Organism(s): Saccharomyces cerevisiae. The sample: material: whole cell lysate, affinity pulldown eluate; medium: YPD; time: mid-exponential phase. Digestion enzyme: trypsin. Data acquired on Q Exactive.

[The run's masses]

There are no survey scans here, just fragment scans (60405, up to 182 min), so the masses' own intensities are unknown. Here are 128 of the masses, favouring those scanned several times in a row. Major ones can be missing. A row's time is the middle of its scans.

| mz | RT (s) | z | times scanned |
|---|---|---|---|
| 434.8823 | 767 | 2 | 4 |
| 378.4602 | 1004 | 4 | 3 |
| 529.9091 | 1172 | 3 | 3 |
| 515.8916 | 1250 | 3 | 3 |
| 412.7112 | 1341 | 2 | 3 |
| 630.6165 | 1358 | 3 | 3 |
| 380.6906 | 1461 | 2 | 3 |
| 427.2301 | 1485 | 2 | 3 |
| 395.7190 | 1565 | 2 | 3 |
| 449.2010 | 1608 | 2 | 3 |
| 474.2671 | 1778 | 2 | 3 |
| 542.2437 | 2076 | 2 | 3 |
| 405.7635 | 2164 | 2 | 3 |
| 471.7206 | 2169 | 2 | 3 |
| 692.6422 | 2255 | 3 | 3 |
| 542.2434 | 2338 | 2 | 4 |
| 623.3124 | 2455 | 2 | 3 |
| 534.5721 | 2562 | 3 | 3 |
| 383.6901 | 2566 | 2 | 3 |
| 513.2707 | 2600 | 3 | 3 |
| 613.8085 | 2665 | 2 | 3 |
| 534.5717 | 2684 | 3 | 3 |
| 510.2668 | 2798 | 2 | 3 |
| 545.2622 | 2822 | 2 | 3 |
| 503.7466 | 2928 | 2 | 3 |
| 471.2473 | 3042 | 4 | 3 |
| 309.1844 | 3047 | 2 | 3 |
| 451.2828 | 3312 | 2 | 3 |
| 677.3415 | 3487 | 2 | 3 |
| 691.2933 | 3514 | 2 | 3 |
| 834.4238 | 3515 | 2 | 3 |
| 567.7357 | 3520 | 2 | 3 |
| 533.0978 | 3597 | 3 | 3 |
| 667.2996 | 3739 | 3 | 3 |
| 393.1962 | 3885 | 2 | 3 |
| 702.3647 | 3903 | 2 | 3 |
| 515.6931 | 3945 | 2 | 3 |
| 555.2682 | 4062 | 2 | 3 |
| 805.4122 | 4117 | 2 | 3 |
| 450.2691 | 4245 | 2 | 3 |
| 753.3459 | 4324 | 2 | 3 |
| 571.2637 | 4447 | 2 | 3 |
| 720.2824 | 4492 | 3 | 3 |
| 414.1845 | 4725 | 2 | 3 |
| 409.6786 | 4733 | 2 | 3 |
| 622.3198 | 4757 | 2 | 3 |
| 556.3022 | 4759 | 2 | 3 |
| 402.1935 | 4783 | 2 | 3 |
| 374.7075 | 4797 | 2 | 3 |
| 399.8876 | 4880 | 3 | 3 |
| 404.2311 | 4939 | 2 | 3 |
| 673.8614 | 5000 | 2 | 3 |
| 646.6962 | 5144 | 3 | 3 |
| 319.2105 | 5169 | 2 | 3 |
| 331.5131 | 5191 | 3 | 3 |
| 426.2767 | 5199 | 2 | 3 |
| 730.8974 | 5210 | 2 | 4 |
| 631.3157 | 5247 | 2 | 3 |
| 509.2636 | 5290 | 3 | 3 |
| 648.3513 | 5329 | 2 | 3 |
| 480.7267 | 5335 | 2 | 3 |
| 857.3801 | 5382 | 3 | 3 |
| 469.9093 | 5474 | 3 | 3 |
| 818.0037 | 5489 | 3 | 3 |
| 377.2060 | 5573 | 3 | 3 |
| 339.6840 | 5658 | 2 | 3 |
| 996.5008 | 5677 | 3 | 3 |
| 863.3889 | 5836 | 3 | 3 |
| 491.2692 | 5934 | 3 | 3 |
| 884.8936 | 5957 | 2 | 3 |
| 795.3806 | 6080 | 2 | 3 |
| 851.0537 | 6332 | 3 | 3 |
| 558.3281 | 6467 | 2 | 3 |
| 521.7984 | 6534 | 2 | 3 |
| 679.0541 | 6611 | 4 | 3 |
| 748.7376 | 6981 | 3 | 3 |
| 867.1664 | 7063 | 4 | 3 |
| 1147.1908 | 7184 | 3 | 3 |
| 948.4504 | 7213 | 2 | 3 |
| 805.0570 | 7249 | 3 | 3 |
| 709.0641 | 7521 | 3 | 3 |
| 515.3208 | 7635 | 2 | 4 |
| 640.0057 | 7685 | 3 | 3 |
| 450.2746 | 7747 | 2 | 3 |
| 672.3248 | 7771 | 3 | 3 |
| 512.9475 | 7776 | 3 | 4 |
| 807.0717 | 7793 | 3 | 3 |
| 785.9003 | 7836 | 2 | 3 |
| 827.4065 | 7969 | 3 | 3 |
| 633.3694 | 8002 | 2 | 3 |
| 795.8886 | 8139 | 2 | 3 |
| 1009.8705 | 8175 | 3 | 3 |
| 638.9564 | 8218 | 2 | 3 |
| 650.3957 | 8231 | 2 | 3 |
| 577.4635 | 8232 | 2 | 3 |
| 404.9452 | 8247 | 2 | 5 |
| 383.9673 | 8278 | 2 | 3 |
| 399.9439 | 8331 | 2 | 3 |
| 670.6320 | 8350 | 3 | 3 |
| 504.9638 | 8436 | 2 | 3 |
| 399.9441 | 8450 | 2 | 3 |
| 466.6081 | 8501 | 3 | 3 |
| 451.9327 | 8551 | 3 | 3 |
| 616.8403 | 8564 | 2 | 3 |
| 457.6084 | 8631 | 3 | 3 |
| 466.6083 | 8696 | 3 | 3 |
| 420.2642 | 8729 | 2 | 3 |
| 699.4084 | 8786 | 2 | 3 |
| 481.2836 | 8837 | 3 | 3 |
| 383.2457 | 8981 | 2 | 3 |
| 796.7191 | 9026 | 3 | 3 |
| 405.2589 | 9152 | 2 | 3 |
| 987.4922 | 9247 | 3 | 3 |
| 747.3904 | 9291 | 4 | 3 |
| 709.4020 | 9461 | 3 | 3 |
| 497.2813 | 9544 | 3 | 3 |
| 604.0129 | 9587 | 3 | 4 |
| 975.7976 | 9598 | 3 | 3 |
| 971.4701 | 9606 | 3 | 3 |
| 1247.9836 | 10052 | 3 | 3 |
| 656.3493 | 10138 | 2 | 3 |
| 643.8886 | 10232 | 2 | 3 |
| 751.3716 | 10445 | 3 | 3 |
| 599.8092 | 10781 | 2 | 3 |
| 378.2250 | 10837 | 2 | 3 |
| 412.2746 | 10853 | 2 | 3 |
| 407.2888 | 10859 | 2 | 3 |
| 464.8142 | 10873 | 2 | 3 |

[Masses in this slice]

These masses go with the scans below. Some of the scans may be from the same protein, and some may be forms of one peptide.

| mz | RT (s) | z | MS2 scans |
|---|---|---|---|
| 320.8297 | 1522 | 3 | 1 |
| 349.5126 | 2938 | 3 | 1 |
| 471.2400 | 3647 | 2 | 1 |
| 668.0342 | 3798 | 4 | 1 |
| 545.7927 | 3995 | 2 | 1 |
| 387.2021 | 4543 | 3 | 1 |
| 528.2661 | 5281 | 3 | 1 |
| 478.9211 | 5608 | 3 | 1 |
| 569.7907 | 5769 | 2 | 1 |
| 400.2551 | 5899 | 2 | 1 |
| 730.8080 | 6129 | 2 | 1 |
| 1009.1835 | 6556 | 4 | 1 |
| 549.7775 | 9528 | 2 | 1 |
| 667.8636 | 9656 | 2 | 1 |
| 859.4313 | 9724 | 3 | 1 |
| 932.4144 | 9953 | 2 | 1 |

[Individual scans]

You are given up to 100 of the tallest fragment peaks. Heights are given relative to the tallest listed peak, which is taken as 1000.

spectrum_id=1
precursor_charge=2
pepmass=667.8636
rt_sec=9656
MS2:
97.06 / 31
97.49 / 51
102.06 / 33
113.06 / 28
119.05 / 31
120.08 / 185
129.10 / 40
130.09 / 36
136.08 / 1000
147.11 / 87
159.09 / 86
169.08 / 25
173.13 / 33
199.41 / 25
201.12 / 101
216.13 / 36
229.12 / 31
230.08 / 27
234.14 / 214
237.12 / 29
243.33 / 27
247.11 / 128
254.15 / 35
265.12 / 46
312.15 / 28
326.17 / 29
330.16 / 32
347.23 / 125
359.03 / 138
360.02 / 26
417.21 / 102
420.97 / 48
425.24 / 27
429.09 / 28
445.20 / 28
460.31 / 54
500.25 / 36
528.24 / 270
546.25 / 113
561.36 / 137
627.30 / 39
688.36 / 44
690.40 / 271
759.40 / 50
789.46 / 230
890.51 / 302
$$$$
Ions assigned: y1 +K = 147.11, y2 +S = 234.14, y3 +L = 347.23, y4 +L = 460.31, y5 +T = 561.36, y6 +E = 690.40, y7 +V = 789.46, y8 +T = 890.51, b4 = 445.20, b5 +T = 546.25, y1-H2O = 129.10, y1-NH3 = 130.09, y2-H2O = 216.13, b3-NH3 = 265.12, b5-H2O = 528.24, b6-H2O = 627.30, a3 = 254.15, a4 = 417.21, internal-TV-CO = 173.13, internal-TV = 201.12, internal-VE = 229.12, internal-TVE-H2O = 312.15, internal-TVE = 330.16, immonium E = 102.06, immonium Y = 136.08
Interpretation: [Gln->pyro-Glu]-QGLYTVETLLSK
Certainty: 0.99

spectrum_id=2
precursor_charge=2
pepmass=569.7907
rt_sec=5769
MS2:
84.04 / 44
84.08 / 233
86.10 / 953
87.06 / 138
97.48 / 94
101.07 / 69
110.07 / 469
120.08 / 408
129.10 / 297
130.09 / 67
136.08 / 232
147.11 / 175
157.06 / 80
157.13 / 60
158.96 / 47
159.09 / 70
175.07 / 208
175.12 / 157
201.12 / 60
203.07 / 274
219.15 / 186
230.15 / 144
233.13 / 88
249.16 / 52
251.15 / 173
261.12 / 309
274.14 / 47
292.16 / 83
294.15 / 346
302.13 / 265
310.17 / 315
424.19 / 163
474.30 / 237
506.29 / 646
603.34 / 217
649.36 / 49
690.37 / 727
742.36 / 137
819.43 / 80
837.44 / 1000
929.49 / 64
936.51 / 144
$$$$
Ions assigned: y1 +R = 175.12, y4 +SIV = 474.30, y5 +E = 603.34, y6 +S = 690.37, y7 +F = 837.44, y8 +V = 936.51, b2 +SD = 203.07, b3 +V = 302.13, y7-H2O = 819.43, a2 = 175.07, a3 = 274.14, internal-SI = 201.12, immonium E-H2O = 84.04, immonium L/I = 86.10, immonium F = 120.08
Interpretation: SDVFSESIVR
Certainty: 0.99

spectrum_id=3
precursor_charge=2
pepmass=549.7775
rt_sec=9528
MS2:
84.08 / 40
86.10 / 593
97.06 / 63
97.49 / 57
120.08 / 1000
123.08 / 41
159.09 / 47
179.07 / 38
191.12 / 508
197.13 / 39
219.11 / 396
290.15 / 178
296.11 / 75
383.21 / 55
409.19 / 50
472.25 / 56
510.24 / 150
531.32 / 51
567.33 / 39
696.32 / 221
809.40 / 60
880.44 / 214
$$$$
Ions assigned: y2 +C[Methylthio]K = 296.11, y3 +L = 409.19, y4 +T = 510.24, y5 +W = 696.32, y6 +I = 809.40, y7 +A = 880.44, b2 +FA = 219.11, b3 +A = 290.15, a2 = 191.12, internal-AIWT = 472.25, immonium K-NH3 = 84.08, immonium L/I = 86.10, immonium F = 120.08, immonium W = 159.09
Interpretation: FAAIWTLC[Methylthio]K
Certainty: 0.99

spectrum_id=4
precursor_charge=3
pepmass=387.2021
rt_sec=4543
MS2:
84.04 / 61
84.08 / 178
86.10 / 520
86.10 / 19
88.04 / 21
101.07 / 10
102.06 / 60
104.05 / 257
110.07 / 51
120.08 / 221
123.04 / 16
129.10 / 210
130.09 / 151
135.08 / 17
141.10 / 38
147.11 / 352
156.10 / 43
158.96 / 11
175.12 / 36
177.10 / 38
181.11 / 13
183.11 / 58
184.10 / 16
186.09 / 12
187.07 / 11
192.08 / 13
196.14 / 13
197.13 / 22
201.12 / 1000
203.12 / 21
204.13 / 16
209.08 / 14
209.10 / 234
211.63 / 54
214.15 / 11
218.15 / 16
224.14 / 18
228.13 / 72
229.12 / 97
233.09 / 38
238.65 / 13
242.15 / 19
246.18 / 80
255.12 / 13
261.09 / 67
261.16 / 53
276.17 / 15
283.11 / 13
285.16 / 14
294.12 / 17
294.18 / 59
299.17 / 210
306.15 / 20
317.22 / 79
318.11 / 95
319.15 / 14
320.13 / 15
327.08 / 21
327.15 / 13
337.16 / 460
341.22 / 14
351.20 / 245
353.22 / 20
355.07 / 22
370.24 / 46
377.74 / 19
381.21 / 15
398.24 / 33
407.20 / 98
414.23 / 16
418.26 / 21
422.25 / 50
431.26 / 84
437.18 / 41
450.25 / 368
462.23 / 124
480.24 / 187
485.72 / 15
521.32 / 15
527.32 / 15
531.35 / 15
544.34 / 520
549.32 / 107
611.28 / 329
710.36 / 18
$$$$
Ions assigned: y1 +K = 147.11, y2 +F = 294.18, y3 +G = 351.20, y4 +E = 480.24, y5 +M = 611.28, y5++ = 306.15, b2 +AH = 209.10, b3 +Q = 337.16, b4 +L = 450.25, b5 +V = 549.32, y1-H2O = 129.10, y1-NH3 = 130.09, y2-H2O = 276.17, y4-H2O = 462.23, b3-H2O = 319.15, b3-NH3 = 320.13, a2 = 181.11, a4 = 422.25, a5 = 521.32, internal-EG = 187.07, internal-QL-CO = 214.15, internal-ME-CO = 233.09, internal-QL = 242.15, internal-ME = 261.09, internal-MEG = 318.11, internal-QLV = 341.22, immonium E-H2O = 84.04, immonium K-NH3 = 84.08, immonium L/I = 86.10, immonium Q = 101.07, immonium E = 102.06, immonium M = 104.05, immonium H = 110.07, immonium F = 120.08
Interpretation: AHQLVMEGFK
Certainty: 0.99

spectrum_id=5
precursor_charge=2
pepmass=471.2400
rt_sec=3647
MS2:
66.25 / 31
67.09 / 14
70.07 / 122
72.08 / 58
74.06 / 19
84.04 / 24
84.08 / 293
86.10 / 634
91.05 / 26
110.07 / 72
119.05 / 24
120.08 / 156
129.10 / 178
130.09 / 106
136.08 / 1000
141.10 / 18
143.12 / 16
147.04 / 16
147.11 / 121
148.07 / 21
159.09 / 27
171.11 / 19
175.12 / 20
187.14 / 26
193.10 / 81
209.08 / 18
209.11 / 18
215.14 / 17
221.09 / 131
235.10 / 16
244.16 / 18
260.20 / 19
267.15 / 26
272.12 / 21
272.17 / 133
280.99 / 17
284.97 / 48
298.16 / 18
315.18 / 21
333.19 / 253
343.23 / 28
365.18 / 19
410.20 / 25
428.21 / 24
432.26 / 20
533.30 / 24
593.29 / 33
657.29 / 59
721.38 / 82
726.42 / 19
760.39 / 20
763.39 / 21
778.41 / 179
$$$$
Ions assigned: y1 +K = 147.11, y2 +W = 333.19, y3 +V = 432.26, y4 +T = 533.30, y6 +ST = 721.38, y7 +G = 778.41, b2 +YG = 221.09, y1-H2O = 129.10, y1-NH3 = 130.09, y2-H2O = 315.18, y7-H2O = 760.39, a2 = 193.10, immonium V = 72.08, immonium T = 74.06, immonium K-NH3 = 84.08, immonium Y = 136.08, immonium W = 159.09
Interpretation: YGSTTVWK
Certainty: 0.99

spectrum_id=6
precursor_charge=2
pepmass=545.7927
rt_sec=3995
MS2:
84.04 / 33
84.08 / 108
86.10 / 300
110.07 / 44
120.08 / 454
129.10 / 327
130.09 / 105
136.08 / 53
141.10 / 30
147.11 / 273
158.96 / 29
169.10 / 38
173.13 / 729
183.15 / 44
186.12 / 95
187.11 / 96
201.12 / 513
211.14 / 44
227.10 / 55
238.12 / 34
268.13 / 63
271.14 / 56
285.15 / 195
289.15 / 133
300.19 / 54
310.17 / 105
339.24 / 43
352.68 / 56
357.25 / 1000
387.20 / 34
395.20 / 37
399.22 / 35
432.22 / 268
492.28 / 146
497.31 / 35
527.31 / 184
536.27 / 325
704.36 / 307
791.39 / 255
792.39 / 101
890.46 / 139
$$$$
Ions assigned: y1 +K = 147.11, y2 +Y = 310.17, y4 +PE = 536.27, y6 +PA = 704.36, y6++ = 352.68, y7 +S = 791.39, y8 +V = 890.46, b2 +SL = 201.12, b3 +V = 300.19, y1-H2O = 129.10, y1-NH3 = 130.09, y7-H2O++ = 387.20, a2 = 173.13, internal-PA-CO = 141.10, internal-PA = 169.10, internal-VS = 187.11, internal-PE = 227.10, immonium E-H2O = 84.04, immonium K-NH3 = 84.08, immonium L/I = 86.10, immonium Y = 136.08
Interpretation: SLVSPAPEYK
Certainty: 0.99

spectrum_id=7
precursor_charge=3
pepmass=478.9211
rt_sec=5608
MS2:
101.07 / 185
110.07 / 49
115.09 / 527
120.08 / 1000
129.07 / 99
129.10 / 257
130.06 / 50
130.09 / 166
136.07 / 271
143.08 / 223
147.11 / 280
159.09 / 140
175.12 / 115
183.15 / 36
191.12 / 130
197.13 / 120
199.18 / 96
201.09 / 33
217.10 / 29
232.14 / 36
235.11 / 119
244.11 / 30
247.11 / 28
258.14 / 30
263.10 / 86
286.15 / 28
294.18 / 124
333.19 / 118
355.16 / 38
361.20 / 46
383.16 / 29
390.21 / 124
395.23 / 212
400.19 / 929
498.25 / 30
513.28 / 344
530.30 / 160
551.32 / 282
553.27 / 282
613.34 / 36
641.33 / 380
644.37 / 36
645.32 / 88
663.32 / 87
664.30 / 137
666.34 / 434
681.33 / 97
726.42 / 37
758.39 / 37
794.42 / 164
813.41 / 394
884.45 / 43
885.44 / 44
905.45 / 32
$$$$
Ions assigned: y1 +K = 147.11, y2 +W = 333.19, y3 +G = 390.21, y4 +Y = 553.27, y5 +Q = 681.33, y6 +L = 794.42, b4 = 400.19, b5 +I = 513.28, b6 +Q = 641.33, y1-H2O = 129.10, y1-NH3 = 130.09, y5-NH3 = 664.30, y7-NH3 = 905.45, b4-NH3 = 383.16, a6 = 613.34, immonium Q = 101.07, immonium Y = 136.07, immonium W = 159.09
Interpretation: RAGDIQLQYGWK
Certainty: 0.99

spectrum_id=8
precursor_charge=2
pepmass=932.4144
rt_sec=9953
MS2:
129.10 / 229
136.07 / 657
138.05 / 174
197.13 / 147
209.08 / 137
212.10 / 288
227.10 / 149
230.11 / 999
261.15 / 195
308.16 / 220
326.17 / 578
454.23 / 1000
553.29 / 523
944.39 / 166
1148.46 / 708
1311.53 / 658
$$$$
Ions assigned: y2 +NK = 261.15, y9 = 1148.46, y10 +Y = 1311.53, b3 +[Gln->pyro-Glu]-QIT = 326.17, b4 +Q = 454.23, b5 +V = 553.29, y1-H2O = 129.10, b3-H2O = 308.16, a2 = 197.13, internal-TQ-H2O = 212.10, internal-TQ = 230.11, immonium Y = 136.07
Interpretation: [Gln->pyro-Glu]-QITQVYGFYEEC[Methylthio]LNK
Certainty: 0.90

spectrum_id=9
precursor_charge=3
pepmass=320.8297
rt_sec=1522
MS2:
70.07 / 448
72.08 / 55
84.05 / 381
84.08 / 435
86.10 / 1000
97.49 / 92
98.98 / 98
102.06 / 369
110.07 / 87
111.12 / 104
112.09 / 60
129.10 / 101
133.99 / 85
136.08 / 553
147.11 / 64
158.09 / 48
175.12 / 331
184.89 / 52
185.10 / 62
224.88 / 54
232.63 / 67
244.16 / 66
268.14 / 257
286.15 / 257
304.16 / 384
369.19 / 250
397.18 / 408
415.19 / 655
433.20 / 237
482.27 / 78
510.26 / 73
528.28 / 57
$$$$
Ions assigned: y1 +R = 175.12, y2 +E = 304.16, y3 +E = 433.20, b2 +ER = 286.15, b3 +E = 415.19, b4 +L = 528.28, y1-NH3 = 158.09, b2-H2O = 268.14, b3-H2O = 397.18, b4-H2O = 510.26, a1 = 102.06, immonium E-H2O = 84.05, immonium L/I = 86.10, immonium R-NH3 = 112.09
Interpretation: ERELEER
Certainty: 0.99

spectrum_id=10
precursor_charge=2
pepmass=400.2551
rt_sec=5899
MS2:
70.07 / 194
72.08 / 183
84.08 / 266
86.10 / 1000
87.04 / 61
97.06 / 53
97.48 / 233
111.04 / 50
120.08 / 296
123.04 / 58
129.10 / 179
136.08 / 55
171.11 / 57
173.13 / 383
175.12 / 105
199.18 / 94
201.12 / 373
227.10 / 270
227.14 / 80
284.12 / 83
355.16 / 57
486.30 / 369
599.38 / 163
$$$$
Ions assigned: y1 +R = 175.12, y4 +PTI = 486.30, y5 +L = 599.38, b2 +SL = 201.12, a2 = 173.13, immonium P = 70.07, immonium L/I = 86.10
Interpretation: SLLPTIR
Certainty: 0.85

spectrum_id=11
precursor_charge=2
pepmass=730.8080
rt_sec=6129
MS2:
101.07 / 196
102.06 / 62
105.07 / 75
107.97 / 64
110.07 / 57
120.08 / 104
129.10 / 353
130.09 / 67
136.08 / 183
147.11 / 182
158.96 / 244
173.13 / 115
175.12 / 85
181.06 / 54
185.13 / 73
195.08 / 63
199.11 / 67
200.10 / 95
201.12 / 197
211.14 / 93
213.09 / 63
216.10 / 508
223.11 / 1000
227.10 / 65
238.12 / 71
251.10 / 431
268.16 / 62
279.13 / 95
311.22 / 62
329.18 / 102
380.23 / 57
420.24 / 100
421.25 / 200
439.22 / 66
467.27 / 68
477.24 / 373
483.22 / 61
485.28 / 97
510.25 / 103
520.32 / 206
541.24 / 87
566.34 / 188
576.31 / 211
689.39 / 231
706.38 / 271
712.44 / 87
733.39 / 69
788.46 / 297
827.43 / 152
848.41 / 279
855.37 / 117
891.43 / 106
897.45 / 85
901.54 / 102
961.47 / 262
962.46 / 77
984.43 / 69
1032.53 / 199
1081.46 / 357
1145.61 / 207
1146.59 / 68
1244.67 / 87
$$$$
Ions assigned: y1 +K = 147.11, y3 +YE = 439.22, y4 +A = 510.25, y6 +PV = 706.38, y7 +C[Methylthio] = 855.37, y8 +E = 984.43, y9 +P = 1081.46, y9++ = 541.24, b2 +SY = 251.10, y1-H2O = 129.10, y1-NH3 = 130.09, a2 = 223.11, internal-PVA = 268.16, immonium E = 102.06, immonium Y = 136.08
Interpretation: SYEPEC[Methylthio]PVAYEK
Certainty: 0.99

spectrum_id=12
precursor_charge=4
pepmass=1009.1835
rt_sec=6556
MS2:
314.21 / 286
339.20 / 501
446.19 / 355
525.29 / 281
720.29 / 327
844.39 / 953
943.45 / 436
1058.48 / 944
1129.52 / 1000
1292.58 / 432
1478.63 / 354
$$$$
Ions assigned: y7 = 844.39, y8 +V = 943.45, y9 +D = 1058.48, y10 +A = 1129.52, y11 +Y = 1292.58, y13 +DA = 1478.63, b4 = 446.19, b6-H2O = 720.29, internal-PIQ = 339.20
Interpretation: TSQEYEPIQWSDESQTNNDSVNDAYADVNTTHESR isolated at M+3
Certainty: 0.45
Close rivals: TSQEYEPIQWSDESQTNNDSVN[Deamidated]DAYADVNTTHESR isolated at M+2 - 0.05
The extra dalton could be deamidation or an isotope peak.

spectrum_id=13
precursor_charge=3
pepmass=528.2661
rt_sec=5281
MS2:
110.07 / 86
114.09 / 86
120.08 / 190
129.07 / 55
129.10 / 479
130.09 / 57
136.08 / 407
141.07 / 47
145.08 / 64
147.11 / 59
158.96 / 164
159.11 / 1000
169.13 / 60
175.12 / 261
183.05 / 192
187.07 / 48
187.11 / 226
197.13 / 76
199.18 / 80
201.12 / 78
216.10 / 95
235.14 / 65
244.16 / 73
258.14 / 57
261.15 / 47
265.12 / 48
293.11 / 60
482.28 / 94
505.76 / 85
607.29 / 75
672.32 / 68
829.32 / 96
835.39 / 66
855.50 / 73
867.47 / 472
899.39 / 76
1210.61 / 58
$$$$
Ions assigned: y1 +R = 175.12, y4 +GHI = 482.28, y8 = 867.47, y11 +DDL = 1210.61, b2 +SV = 187.11, b3 +A = 258.14, a2 = 159.11, internal-AD = 187.07, internal-SL = 201.12, immonium H = 110.07
Interpretation: SVADDDLGSLQGHIR
Certainty: 0.90

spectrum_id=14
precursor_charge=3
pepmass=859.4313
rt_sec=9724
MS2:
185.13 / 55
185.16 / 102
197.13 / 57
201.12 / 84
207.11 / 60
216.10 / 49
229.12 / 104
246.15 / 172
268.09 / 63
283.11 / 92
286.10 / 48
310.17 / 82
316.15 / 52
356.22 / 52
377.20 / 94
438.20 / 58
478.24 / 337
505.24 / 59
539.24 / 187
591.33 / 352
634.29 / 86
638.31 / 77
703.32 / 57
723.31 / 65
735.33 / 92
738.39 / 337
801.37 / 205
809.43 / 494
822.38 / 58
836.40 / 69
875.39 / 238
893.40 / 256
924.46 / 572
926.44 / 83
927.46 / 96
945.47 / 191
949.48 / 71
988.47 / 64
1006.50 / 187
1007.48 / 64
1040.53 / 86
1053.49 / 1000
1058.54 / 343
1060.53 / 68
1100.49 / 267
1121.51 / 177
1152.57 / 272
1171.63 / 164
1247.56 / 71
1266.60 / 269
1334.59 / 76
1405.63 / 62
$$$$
Ions assigned: y2 +YK = 310.17, y4 +ND = 539.24, y5 +V = 638.31, y6 +Y = 801.37, y9 +GNQ = 1100.49, y10 +F = 1247.56, y11 +S = 1334.59, y12 +A = 1405.63, y12++ = 703.32, b8 = 945.47, b9 +L = 1058.54, b10 +I = 1171.63, b9-H2O = 1040.53
Interpretation: KPNELFESLIASFGNQYVNDYK
Certainty: 0.99

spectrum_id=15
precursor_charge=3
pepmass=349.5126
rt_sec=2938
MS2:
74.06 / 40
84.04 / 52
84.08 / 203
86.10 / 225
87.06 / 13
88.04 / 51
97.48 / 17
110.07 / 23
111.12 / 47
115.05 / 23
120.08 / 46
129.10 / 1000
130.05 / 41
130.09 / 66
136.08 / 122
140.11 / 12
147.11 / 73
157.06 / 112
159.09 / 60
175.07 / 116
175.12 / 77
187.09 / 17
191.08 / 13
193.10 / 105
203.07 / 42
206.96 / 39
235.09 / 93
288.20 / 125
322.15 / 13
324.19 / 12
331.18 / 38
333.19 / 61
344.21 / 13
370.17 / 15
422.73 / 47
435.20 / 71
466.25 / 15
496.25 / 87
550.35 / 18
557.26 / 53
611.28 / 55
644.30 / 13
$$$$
Ions assigned: y1 +R = 175.12, y2 +L = 288.20, y7++ = 422.73, y8++ +S = 466.25, b2 +DS = 203.07, b6 = 644.30, a1 = 88.04, a2 = 175.07, immonium L/I = 86.10
Interpretation: DSGDRIDLR
Certainty: 0.98

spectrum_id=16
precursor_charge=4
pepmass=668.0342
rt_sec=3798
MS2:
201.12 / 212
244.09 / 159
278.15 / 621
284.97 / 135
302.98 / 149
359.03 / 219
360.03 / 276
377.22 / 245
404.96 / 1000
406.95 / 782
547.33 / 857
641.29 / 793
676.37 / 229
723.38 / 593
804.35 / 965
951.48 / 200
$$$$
Ions assigned: y2 +MK = 278.15, y3 +V = 377.22, y5 +GL = 547.33, y6 +E = 676.37, b6 = 641.29, b7 +Y = 804.35, internal-NE = 244.09
Interpretation: KPNEGDYADGKDEDDDDNEGLVMK
Certainty: 0.90

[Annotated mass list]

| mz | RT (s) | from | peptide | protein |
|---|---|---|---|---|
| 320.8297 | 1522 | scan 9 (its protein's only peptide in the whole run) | ERELEER | RPC25 (rests on one peptide) |
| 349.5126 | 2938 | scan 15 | DSGDRIDLR | RPO21 |
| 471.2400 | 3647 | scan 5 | YGSTTVWK | SIT4 |
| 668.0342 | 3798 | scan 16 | KPNEGDYADGKDEDDDDNEGLVMK | YGL140C |
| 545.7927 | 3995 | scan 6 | SLVSPAPEYK | SMF2 |
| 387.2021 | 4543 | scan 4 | AHQLVMEGFK | SIT4 |
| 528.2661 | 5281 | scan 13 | SVADDDLGSLQGHIR | UBR1 |
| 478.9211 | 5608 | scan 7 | RAGDIQLQYGWK | RPO21 |
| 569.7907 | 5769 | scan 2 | SDVFSESIVR | UBR1 |
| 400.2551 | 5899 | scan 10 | SLLPTIR | UBR1 |
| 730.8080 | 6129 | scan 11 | SYEPEC[Methylthio]PVAYEK | YGL140C |
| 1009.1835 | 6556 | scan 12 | TSQEYEPIQWSDESQTNNDSVNDAYADVNTTHESR isolated at M+3 (only a guess) | SMF2, if the peptide is right |
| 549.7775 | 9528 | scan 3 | FAAIWTLC[Methylthio]K | RPO21 |
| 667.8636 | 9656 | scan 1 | [Gln->pyro-Glu]-QGLYTVETLLSK | UBR1 |
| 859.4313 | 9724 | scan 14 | KPNELFESLIASFGNQYVNDYK | UBR1 |
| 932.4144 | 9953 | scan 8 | [Gln->pyro-Glu]-QITQVYGFYEEC[Methylthio]LNK | SIT4 |

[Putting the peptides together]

- Scans 1, 2, 10, 13 and 14: 5 peptides of E3 ubiquitin-protein ligase UBR1 (UBR1, P19812). These scans cover residues 2-16, 631-642, 1107-1116, 1129-1150 and 1575-1581 of its 1950 residues.
- Scans 3, 7 and 15: 3 peptides of DNA-directed RNA polymerase II subunit RPB1 (RPO21, P04050). These scans cover residues 135-143, 408-416 and 420-431 of its 1733 residues.
- Scans 4, 5 and 8: 3 peptides of Serine/threonine-protein phosphatase PP1-1 (SIT4, P20604). These scans cover residues 119-141 and 237-246 of its 311 residues.
- Scans 11 and 16: 2 peptides of Uncharacterized membrane protein YGL140C (YGL140C, P53120). These scans cover residues 973-996 and 1122-1133 of its 1219 residues.